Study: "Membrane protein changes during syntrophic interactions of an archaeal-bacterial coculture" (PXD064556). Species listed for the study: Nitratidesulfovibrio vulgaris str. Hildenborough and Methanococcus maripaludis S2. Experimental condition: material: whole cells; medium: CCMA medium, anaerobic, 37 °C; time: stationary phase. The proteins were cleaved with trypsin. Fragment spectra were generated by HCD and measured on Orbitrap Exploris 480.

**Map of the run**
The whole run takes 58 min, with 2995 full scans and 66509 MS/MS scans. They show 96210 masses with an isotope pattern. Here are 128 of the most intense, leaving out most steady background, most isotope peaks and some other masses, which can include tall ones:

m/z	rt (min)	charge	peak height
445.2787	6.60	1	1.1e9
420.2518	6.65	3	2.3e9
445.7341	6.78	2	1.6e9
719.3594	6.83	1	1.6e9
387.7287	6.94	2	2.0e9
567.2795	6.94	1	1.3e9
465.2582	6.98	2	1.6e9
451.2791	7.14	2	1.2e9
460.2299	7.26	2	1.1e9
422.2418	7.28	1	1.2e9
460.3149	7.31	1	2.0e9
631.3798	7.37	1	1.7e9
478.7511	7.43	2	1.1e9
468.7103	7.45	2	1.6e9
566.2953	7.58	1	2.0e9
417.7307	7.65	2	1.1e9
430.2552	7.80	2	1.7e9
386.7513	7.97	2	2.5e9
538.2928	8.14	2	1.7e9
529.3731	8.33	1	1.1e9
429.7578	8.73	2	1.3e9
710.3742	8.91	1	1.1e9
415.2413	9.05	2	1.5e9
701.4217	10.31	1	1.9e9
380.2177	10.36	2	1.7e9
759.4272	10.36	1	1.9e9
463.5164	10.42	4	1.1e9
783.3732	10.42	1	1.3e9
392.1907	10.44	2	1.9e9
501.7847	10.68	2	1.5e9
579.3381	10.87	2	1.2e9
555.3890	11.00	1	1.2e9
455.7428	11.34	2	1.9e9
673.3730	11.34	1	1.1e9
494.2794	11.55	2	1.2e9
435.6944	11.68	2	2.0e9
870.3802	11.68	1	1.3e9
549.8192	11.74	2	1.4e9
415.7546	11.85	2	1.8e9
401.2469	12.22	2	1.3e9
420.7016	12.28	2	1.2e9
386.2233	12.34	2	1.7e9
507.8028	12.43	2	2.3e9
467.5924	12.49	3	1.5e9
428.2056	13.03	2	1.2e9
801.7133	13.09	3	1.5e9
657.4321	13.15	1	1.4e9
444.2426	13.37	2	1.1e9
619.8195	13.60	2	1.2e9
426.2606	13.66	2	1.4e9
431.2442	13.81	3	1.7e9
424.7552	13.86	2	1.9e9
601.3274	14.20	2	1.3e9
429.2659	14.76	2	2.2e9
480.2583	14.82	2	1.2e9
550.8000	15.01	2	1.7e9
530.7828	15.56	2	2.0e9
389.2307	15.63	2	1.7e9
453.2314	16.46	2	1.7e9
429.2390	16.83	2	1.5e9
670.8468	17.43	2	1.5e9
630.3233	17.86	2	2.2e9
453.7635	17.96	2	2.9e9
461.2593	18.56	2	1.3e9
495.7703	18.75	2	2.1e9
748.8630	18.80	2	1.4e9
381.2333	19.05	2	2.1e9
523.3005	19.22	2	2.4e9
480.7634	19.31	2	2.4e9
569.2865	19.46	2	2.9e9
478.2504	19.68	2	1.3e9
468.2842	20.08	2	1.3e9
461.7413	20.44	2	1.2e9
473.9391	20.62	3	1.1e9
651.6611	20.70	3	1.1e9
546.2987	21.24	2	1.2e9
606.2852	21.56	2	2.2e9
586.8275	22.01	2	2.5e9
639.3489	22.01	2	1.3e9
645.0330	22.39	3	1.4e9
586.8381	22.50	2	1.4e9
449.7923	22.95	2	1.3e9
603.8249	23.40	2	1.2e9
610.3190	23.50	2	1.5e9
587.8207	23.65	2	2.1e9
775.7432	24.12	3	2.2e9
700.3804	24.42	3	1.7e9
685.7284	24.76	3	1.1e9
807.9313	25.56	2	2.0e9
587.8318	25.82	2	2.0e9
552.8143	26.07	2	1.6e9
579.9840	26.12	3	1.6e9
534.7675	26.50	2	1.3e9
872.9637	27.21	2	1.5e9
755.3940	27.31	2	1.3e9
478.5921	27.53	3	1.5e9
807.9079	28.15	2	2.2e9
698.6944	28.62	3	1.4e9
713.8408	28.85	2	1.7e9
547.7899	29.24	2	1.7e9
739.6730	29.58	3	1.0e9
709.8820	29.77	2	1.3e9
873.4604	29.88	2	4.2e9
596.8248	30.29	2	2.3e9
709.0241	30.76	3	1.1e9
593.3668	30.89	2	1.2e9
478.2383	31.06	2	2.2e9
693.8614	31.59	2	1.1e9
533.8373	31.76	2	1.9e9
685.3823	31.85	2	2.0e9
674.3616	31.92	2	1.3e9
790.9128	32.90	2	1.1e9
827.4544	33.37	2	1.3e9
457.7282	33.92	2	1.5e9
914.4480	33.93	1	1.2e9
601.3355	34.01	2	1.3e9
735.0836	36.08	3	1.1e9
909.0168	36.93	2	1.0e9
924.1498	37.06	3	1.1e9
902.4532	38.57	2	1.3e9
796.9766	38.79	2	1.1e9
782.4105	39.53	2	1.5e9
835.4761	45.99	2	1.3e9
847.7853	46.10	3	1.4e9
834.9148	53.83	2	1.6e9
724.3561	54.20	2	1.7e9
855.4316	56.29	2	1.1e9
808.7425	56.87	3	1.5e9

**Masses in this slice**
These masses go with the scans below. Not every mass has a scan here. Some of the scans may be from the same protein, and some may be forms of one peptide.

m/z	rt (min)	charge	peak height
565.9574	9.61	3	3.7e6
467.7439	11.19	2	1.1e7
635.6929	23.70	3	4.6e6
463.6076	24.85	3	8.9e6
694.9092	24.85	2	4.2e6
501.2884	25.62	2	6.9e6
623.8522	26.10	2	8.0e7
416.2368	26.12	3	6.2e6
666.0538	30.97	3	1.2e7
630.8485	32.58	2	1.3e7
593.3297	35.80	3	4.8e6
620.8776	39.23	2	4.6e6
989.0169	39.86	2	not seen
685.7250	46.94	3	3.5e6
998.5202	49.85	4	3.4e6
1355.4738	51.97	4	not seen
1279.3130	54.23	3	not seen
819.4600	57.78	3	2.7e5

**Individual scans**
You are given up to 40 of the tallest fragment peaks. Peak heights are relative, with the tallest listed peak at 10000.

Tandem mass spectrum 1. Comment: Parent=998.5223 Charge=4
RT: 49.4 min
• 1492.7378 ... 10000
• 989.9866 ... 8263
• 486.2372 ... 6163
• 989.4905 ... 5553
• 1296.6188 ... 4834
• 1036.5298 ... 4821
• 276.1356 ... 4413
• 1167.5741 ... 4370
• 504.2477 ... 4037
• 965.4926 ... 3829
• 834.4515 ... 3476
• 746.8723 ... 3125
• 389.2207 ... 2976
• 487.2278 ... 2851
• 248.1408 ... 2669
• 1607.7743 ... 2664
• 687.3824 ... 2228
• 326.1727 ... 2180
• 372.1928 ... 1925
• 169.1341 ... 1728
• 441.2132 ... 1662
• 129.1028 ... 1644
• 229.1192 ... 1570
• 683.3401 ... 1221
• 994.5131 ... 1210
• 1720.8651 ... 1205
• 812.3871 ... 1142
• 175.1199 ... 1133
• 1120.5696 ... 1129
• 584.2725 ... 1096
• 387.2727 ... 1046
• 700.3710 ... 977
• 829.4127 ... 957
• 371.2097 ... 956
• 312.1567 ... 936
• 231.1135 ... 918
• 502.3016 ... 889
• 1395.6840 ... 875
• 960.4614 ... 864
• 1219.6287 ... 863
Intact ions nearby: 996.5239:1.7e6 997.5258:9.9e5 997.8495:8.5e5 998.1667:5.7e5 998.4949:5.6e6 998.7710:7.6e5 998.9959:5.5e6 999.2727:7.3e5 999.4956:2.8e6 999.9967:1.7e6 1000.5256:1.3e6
Possible identities: unidentified
A peptide near this m/z would explain some peaks: QFLDPVEMAMFNADVIR (2+), giving y1+ = 175.1199, b2+ = 276.1356, y3+ = 387.2727, b3+ = 389.2207, y4+ = 502.3016, b4+ = 504.2477, y6+ = 687.3824, b6+ = 700.3710, b7+ = 829.4127, y7+ = 834.4515, y8+ = 965.4926, y9+ = 1036.5298, y12+ = 1395.6840, y13+ = 1492.7378

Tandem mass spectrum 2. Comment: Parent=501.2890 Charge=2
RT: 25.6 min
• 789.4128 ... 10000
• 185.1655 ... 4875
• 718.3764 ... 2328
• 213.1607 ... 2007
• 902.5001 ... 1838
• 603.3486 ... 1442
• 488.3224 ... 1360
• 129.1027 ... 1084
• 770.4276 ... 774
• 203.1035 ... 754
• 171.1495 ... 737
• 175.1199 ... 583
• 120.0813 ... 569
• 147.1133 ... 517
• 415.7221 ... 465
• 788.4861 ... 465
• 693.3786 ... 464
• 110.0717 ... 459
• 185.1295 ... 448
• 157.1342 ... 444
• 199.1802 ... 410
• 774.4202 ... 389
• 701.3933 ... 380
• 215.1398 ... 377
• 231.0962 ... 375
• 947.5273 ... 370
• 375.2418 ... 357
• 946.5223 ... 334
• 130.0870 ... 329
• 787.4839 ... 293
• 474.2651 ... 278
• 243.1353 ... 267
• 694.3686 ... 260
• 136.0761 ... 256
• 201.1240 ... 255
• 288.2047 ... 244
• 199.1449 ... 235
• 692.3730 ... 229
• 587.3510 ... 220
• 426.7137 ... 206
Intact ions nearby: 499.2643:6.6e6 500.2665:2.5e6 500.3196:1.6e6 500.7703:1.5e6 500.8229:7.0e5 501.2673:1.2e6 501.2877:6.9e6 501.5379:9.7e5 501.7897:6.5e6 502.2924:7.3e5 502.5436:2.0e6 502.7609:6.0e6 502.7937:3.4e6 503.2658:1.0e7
Possible identities: {"VLADDLSLR": "very high"}
Protein: Methylenetetrahydrofolate--tRNA-(uracil-5-)-methyltransferase TrmFO (trmFO, Q729K0, Nitratidesulfovibrio vulgaris)
Assigned peaks: internal LA-CO = 157.1342, y1+ = 175.1199, internal LA = 185.1295, a2+ = 185.1655, internal LS = 201.1240, b2+ = 213.1607, y2+ = 288.2047, y4+ = 488.3224, y5+ = 603.3486, y6+ = 718.3764, y7+ = 789.4128, y8+ = 902.5001

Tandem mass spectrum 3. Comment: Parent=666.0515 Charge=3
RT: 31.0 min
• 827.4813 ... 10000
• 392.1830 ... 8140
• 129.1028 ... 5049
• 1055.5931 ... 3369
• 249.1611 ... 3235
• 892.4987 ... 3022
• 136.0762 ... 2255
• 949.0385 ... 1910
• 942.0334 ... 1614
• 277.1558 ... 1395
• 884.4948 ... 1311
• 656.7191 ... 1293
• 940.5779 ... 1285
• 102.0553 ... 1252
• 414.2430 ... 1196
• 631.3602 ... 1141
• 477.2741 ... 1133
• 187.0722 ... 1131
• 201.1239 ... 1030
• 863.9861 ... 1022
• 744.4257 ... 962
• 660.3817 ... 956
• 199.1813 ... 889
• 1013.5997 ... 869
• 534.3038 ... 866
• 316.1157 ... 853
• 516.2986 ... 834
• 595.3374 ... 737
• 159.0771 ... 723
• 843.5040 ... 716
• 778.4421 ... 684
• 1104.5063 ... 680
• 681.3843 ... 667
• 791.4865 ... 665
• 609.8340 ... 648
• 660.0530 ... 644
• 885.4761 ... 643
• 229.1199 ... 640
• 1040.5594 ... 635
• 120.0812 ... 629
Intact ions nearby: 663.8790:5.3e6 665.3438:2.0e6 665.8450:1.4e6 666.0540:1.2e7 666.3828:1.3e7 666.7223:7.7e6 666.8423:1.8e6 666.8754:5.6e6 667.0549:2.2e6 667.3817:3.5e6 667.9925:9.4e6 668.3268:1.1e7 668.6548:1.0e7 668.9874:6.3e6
Possible identities: none found

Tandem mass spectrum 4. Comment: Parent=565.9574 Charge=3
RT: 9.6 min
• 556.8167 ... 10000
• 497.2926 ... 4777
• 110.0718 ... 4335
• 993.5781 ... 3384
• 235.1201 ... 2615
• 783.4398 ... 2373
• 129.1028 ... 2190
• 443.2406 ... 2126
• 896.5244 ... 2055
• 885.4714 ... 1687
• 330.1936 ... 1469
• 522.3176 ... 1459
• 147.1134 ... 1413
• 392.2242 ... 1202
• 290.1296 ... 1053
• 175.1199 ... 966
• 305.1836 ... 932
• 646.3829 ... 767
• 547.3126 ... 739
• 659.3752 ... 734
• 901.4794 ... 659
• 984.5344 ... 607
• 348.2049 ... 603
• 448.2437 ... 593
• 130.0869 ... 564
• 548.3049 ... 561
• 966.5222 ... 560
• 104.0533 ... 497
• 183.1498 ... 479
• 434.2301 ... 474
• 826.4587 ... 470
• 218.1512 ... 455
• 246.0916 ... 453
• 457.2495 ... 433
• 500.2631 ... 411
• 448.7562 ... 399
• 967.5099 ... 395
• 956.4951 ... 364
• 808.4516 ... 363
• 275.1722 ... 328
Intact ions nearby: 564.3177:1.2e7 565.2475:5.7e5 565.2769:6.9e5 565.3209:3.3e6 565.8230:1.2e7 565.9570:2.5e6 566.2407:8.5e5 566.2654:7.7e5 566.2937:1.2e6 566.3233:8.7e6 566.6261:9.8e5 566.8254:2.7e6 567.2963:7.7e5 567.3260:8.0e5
Possible identities: unassigned

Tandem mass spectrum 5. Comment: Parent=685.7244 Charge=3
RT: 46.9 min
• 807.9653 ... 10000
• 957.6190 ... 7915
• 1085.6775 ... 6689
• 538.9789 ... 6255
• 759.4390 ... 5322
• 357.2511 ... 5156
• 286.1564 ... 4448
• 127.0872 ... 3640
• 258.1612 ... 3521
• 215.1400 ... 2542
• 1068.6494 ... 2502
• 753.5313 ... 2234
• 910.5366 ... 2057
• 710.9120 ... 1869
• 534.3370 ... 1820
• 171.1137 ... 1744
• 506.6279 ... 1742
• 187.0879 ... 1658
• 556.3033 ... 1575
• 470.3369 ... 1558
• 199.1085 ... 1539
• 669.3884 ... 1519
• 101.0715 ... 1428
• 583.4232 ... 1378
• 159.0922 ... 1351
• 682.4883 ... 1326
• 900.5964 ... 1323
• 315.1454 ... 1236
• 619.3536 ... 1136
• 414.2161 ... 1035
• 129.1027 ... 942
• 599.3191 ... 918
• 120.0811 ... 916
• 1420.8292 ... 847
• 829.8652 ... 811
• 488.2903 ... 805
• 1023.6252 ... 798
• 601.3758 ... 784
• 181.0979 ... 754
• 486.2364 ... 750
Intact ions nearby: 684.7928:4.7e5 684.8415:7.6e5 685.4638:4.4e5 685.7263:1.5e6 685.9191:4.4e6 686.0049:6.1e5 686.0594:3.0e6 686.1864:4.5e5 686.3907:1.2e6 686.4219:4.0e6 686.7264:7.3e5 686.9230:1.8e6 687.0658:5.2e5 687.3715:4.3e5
Possible identities: {"ELPTPPPQTALGALLMHLR": "high"}
Protein: Methylenetetrahydrofolate--tRNA-(uracil-5-)-methyltransferase TrmFO (trmFO, Q729K0, Nitratidesulfovibrio vulgaris)
Assigned peaks: Q immonium = 101.0715, a2+ = 215.1400, y4+ = 556.3033, y5+ = 669.3884, y13++ = 710.9120, y14++ = 759.4390, y15++ = 807.9653, y8+ = 910.5366, y9+ = 1023.6252, y13+ = 1420.8292
Apparently also in the isolation window: VWQGFAVLLPLK (2+), giving b2+ = 286.1564, y3+ = 357.2511, b3+ = 414.2161, y4+ = 470.3369, y5+ = 583.4232, y6+ = 682.4883, y7+ = 753.5313, y8+ = 900.5964, y9+ = 957.6190, y10+ = 1085.6775

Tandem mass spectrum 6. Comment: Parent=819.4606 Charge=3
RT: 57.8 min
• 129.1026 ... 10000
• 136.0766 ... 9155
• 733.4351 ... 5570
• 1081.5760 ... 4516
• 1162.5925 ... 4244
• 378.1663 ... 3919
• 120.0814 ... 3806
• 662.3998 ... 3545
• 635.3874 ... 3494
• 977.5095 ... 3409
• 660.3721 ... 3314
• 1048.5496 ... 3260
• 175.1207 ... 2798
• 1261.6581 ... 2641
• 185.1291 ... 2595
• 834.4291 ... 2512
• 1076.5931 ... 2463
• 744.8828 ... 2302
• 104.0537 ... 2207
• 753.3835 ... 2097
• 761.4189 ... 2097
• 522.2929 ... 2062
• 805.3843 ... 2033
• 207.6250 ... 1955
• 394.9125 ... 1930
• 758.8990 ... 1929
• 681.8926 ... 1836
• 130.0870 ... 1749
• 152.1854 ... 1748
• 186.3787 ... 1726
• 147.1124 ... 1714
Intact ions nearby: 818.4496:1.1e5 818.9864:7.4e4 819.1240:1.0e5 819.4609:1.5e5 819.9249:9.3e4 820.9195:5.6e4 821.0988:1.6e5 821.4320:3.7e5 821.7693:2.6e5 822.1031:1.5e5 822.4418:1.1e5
Possible identities: no confident match

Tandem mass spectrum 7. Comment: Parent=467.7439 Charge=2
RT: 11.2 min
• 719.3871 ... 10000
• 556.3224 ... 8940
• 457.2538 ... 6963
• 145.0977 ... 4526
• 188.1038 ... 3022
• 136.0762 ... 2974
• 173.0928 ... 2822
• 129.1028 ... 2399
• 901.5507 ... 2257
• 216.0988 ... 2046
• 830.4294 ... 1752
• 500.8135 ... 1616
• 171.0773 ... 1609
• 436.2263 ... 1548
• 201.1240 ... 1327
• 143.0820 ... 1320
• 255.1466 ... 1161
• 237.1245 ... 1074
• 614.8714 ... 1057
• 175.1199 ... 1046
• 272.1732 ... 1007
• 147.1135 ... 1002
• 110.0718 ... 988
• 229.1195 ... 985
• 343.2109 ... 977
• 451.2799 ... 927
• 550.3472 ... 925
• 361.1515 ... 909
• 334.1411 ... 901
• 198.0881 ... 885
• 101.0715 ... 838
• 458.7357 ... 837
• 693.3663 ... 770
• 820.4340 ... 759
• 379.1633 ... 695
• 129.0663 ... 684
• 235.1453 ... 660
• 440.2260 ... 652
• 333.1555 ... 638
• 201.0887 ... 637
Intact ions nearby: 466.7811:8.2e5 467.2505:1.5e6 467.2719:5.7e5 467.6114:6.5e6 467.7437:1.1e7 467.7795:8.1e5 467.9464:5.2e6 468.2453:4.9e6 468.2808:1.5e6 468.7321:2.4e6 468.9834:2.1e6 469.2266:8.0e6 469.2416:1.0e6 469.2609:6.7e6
Possible identities: {"NTYVNAPR": "very high"}
Protein: Methylenetetrahydrofolate--tRNA-(uracil-5-)-methyltransferase TrmFO (trmFO, Q729K0, Nitratidesulfovibrio vulgaris)
Assigned peaks: Y immonium = 136.0762, y1+ = 175.1199, a2+ = 188.1038, b2-H2O+ = 198.0881, b2+ = 216.0988, y2-NH3+ = 255.1466, y2+ = 272.1732, y3+ = 343.2109, b3-H2O+ = 361.1515, b3+ = 379.1633, y4-NH3+ = 440.2260, y4+ = 457.2538, p-H2O++ = 458.7357, y5+ = 556.3224, y6+ = 719.3871, y7+ = 820.4340

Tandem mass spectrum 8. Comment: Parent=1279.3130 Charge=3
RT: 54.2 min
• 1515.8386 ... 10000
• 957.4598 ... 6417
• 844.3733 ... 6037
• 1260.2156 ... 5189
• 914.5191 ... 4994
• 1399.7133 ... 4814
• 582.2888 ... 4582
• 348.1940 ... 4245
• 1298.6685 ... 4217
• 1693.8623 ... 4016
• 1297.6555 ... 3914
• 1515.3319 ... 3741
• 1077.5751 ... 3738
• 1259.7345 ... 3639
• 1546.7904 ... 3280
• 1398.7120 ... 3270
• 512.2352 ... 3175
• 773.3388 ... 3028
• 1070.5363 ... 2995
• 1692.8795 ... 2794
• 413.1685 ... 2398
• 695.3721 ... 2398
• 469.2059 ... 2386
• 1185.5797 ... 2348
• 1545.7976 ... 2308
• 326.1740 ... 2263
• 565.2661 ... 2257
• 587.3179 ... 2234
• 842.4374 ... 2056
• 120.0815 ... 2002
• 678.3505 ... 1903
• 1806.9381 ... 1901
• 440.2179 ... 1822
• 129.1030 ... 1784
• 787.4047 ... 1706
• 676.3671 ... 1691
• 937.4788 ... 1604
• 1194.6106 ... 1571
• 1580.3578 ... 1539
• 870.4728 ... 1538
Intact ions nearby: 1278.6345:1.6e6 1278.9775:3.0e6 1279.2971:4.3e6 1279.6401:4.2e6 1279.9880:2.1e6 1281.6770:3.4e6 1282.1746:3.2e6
Possible identities: unassigned

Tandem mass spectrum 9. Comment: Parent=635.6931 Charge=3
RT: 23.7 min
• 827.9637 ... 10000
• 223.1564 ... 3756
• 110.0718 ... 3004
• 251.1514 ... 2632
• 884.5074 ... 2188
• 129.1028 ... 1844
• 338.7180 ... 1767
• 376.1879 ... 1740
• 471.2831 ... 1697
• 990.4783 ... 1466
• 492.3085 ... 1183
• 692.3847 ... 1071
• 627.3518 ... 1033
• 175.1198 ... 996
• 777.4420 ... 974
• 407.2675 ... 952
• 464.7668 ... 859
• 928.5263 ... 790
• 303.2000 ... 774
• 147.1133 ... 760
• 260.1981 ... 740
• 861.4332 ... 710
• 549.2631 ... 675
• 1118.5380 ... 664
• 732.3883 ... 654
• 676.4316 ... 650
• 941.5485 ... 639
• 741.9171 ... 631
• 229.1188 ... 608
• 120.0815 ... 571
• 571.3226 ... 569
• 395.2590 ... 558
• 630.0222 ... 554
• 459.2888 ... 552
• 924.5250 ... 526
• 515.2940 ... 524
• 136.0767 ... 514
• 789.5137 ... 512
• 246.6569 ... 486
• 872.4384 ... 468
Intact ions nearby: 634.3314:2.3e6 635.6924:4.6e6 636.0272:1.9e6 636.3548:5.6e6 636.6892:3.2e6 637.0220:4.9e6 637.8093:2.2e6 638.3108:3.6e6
Possible identities: {"HITAVIEAEPGITLERR": "very high"}
Protein: Methylenetetrahydrofolate--tRNA-(uracil-5-)-methyltransferase TrmFO (trmFO, Q729K0, Nitratidesulfovibrio vulgaris)
Assigned peaks: H immonium = 110.0718, y1+ = 175.1198, a2+ = 223.1564, b2+ = 251.1514, y8++ = 471.2831, y10++ = 571.3226, p-NH3+++ = 630.0222, y12++ = 692.3847, y13++ = 741.9171, y14++ = 777.4420, y15++ = 827.9637, y16++ = 884.5074, y8-NH3+ = 924.5250, y8+ = 941.5485

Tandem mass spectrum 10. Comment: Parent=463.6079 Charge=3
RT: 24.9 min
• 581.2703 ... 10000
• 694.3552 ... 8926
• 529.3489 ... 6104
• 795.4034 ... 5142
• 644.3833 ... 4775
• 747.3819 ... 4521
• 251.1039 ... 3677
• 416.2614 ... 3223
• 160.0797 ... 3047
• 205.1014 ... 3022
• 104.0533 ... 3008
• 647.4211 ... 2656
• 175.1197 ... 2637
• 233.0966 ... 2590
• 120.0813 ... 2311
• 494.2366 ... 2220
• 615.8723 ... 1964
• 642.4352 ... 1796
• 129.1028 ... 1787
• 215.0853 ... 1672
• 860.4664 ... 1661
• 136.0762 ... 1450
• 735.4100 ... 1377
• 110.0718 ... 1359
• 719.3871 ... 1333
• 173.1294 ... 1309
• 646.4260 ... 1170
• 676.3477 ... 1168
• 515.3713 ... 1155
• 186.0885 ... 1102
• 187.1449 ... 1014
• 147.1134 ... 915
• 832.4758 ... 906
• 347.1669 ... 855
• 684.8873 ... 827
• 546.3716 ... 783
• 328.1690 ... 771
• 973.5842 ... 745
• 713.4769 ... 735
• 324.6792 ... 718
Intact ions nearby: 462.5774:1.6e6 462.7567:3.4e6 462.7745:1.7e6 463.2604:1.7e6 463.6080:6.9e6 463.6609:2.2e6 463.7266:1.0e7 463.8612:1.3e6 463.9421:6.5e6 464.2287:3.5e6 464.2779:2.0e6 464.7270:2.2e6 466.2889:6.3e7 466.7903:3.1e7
Possible identities: {"TGTRPYAIIQLR": "very high"}
Protein: Methylenetetrahydrofolate--tRNA-(uracil-5-)-methyltransferase TrmFO (trmFO, Q729K0, Nitratidesulfovibrio vulgaris)
Assigned peaks: Y immonium = 136.0762, y1+ = 175.1197, y3+ = 416.2614, y4+ = 529.3489, y10++ = 615.8723, y5+ = 642.4352, y11++ = 644.3833, b6+ = 676.3477, y6+ = 713.4769, a7+ = 719.3871, b7+ = 747.3819, a8+ = 832.4758, b8+ = 860.4664, y8+ = 973.5842
Apparently also in the isolation window: MTISFGDR (2+), giving b2+ = 233.0966, y3+ = 347.1669, y4+ = 494.2366, y5+ = 581.2703, y6+ = 694.3552, y7+ = 795.4034

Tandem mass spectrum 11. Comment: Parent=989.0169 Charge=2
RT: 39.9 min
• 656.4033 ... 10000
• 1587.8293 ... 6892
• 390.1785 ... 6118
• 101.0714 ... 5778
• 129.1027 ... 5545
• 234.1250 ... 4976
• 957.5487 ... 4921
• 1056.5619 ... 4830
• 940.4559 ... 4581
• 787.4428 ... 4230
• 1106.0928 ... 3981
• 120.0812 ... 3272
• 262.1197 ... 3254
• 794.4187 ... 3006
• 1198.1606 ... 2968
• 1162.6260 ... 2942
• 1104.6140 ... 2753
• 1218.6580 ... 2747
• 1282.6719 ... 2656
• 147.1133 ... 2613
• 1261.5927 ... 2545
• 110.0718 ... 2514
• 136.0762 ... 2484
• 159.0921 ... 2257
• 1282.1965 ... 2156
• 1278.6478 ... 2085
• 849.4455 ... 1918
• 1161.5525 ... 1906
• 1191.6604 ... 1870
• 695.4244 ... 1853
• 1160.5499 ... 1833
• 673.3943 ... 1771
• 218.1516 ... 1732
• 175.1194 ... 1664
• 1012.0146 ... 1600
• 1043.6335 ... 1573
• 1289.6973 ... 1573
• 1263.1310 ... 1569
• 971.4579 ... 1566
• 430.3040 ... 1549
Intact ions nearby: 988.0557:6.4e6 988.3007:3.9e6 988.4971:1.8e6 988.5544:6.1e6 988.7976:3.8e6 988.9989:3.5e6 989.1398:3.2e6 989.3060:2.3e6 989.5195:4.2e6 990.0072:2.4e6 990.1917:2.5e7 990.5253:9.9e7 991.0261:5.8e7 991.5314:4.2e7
Possible identities: {"NFQPSNANFGLMPELGLK": "high"}
Protein: Methylenetetrahydrofolate--tRNA-(uracil-5-)-methyltransferase TrmFO (trmFO, Q729K0, Nitratidesulfovibrio vulgaris)
Assigned peaks: Q immonium = 101.0714, F immonium = 120.0812, y1-H2O+ = 129.1027, y1+ = 147.1133, a2+ = 234.1250, b2+ = 262.1197, b3+ = 390.1785, y4+ = 430.3040, y6+ = 656.4033, y7+ = 787.4428, y15++ = 794.4187, y16-H2O++ = 849.4455, y9+ = 957.5487, y10+ = 1104.6140, y11+ = 1218.6580, y12+ = 1289.6973, y15+ = 1587.8293

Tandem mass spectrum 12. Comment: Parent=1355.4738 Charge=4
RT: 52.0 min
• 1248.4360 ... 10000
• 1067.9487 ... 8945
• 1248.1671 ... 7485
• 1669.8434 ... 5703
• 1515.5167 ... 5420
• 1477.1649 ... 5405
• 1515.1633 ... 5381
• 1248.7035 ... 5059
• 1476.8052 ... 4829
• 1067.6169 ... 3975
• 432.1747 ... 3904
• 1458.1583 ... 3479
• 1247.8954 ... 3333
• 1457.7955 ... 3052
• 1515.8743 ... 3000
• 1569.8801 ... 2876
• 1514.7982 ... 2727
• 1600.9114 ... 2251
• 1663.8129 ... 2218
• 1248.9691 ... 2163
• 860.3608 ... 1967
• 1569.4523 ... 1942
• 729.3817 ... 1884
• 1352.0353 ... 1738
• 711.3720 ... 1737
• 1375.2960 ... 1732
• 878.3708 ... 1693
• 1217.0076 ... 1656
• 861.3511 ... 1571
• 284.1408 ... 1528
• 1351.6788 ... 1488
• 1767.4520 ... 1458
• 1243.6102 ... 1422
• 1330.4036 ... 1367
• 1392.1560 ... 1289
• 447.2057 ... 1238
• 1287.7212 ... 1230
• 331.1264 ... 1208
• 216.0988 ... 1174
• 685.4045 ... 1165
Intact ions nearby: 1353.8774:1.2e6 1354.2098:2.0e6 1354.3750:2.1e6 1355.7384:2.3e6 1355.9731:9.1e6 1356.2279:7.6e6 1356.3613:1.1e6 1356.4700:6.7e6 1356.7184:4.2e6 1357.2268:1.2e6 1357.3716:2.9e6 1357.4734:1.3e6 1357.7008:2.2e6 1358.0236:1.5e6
Possible identities: unidentified

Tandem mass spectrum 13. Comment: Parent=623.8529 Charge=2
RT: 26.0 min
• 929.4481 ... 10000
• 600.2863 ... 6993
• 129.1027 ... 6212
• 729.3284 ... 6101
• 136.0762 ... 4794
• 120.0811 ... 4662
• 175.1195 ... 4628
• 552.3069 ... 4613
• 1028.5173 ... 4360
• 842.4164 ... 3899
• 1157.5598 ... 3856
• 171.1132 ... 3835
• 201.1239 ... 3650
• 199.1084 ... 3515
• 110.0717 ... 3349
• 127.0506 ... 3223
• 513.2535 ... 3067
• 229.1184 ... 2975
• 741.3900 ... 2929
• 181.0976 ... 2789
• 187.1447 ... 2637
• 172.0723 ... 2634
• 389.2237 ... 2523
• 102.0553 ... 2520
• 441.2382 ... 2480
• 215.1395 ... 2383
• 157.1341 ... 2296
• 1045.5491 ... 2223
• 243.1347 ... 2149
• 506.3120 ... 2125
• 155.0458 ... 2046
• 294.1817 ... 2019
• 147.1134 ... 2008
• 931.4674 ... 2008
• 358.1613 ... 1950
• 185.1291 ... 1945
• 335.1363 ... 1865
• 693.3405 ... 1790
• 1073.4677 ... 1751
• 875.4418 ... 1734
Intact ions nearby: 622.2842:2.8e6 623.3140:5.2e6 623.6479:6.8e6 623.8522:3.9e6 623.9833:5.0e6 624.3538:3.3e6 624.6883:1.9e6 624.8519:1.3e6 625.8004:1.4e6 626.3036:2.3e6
Possible identities: {"ALAVDRDLFAR": "high"}
Protein: Methylenetetrahydrofolate--tRNA-(uracil-5-)-methyltransferase TrmFO (trmFO, Q729K0, Nitratidesulfovibrio vulgaris)
Assigned peaks: F immonium = 120.0811, a2+ = 157.1341, y1+ = 175.1195, b2+ = 185.1291, y6++ = 389.2237, y4+ = 506.3120, b7+ = 741.3900, y7-NH3+ = 875.4418, y9-NH3+ = 1045.5491
Apparently also in the isolation window: GNPTIEVEVSLESGHSGR (3+), giving b2+ = 172.0723, y5+ = 513.2535, y6+ = 600.2863, y7+ = 729.3284, y8+ = 842.4164, y9+ = 929.4481, y10+ = 1028.5173, y11+ = 1157.5598

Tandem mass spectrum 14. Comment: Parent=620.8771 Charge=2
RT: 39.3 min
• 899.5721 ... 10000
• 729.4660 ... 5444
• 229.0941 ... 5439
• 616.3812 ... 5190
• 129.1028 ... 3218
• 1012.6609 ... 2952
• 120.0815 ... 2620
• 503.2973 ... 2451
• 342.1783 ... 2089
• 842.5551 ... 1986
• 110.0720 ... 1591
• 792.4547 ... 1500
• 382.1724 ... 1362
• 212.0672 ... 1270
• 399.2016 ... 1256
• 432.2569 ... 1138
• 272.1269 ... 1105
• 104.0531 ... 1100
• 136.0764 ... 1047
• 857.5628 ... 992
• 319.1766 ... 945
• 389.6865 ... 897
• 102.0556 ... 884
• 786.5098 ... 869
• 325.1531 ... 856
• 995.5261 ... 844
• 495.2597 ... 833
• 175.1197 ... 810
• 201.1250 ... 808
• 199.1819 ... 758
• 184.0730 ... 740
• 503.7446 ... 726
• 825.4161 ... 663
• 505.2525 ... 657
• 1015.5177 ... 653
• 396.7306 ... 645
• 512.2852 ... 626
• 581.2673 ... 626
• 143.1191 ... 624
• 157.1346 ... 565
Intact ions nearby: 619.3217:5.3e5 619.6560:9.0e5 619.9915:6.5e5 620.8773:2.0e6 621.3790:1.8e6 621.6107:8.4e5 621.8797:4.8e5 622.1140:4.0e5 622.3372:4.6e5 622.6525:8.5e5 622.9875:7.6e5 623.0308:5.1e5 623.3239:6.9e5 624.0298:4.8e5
Possible identities: {"NNLGLILALSGR": "very high"}
Protein: MalT-like TPR region domain-containing protein (DVU_0303, Q72FB1, Nitratidesulfovibrio vulgaris)
Assigned peaks: y1+ = 175.1197, internal LS = 201.1250, b2-NH3+ = 212.0672, b2+ = 229.0941, y3+ = 319.1766, b3-NH3+ = 325.1531, b3+ = 342.1783, b4-NH3+ = 382.1724, b4+ = 399.2016, y4+ = 432.2569, b5-NH3+ = 495.2597, y5+ = 503.2973, b5+ = 512.2852, y6+ = 616.3812, y7+ = 729.4660, y8+ = 842.5551, y9+ = 899.5721, y10+ = 1012.6609

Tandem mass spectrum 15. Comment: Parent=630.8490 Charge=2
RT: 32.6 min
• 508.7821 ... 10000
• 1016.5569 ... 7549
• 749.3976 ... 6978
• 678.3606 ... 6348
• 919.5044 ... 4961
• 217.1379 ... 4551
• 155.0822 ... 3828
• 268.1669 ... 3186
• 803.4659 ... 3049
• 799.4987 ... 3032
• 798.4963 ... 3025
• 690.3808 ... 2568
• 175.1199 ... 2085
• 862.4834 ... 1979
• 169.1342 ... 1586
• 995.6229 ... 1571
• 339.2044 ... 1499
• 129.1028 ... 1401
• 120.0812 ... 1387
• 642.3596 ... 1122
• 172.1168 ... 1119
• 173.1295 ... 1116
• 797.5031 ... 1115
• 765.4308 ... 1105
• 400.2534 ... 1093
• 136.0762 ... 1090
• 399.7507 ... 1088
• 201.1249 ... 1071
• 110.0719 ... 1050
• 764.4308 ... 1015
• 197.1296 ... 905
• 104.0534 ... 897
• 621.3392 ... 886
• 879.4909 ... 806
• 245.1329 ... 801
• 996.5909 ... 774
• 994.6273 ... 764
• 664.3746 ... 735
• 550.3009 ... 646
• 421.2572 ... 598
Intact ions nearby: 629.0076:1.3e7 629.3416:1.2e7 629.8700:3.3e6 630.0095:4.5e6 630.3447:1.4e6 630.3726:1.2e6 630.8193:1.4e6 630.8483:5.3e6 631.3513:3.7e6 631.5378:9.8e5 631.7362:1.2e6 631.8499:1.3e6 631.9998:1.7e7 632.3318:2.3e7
Possible identities: {"MIPGLAGAEFVR": "very high"}
Protein: Methylenetetrahydrofolate--tRNA-(uracil-5-)-methyltransferase TrmFO (trmFO, Q729K0, Nitratidesulfovibrio vulgaris)
Assigned peaks: M immonium = 104.0534, F immonium = 120.0812, internal PG = 155.0822, y1+ = 175.1199, a2+ = 217.1379, b2+ = 245.1329, internal IPG = 268.1669, internal PGLA = 339.2044, y3+ = 421.2572, y10++ = 508.7821, y4+ = 550.3009, y5+ = 621.3392, y6+ = 678.3606, y7+ = 749.3976, y8+ = 862.4834, y9+ = 919.5044, y10+ = 1016.5569

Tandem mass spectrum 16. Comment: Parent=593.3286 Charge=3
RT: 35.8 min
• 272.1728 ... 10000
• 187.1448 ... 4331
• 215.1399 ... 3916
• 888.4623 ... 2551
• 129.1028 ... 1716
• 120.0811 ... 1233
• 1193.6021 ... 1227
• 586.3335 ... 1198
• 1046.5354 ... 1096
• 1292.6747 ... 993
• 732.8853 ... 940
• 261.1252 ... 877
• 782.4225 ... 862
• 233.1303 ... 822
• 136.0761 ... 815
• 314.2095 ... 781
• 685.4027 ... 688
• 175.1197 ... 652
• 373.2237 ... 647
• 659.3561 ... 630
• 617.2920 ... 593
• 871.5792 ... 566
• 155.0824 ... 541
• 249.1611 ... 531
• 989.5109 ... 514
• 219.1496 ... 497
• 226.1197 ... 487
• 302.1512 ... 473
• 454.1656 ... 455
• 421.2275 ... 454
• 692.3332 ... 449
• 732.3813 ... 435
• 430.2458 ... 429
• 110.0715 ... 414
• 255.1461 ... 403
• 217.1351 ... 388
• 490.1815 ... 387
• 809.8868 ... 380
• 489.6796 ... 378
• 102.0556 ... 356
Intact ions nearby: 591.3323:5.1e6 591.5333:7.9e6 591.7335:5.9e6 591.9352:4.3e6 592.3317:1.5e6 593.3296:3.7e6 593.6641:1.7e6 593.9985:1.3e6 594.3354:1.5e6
Possible identities: {"TLVFGPFKPVGFTDPR": "high"}
Protein: Methylenetetrahydrofolate--tRNA-(uracil-5-)-methyltransferase TrmFO (trmFO, Q729K0, Nitratidesulfovibrio vulgaris)
Assigned peaks: F immonium = 120.0811, internal GP = 155.0824, y1+ = 175.1197, a2+ = 187.1448, b2+ = 215.1399, y2-NH3+ = 255.1461, y2+ = 272.1728, internal FGP = 302.1512, b3+ = 314.2095, internal PFK = 373.2237, internal GPFK = 430.2458, internal PVGFTD = 617.2920, y12++ = 659.3561, y6+ = 692.3332, y13++ = 732.8853, y14++ = 782.4225, y8+ = 888.4623

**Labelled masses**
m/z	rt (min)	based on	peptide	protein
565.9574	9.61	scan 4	no label	-
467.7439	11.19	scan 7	NTYVNAPR	trmFO
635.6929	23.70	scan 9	HITAVIEAEPGITLERR	trmFO
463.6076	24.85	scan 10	TGTRPYAIIQLR	trmFO
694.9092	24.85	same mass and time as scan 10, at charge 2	TGTRPYAIIQLR	trmFO
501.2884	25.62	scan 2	VLADDLSLR	trmFO
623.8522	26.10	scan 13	ALAVDRDLFAR	trmFO
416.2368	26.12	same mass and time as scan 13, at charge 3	ALAVDRDLFAR	trmFO
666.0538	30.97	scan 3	no label	-
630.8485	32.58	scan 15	MIPGLAGAEFVR	trmFO
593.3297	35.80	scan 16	TLVFGPFKPVGFTDPR	trmFO
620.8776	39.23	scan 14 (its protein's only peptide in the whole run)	NNLGLILALSGR	MalT-like TPR region domain-containing protein (Q72FB1) (rests on one peptide)
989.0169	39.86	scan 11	NFQPSNANFGLMPELGLK	trmFO
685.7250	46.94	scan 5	ELPTPPPQTALGALLMHLR	trmFO
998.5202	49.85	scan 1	no label	-
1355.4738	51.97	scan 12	no label	-
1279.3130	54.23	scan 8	no label	-
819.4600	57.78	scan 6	no label	-

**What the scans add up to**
- Scans 2, 5, 7, 9, 10, 11, 13, 15 and 16: 9 peptides of Methylenetetrahydrofolate--tRNA-(uracil-5-)-methyltransferase TrmFO (trmFO, Q729K0, Nitratidesulfovibrio vulgaris). These scans cover residues 99-126, 251-278, 307-318, 325-341, 380-398 and 403-420 of its 474 residues.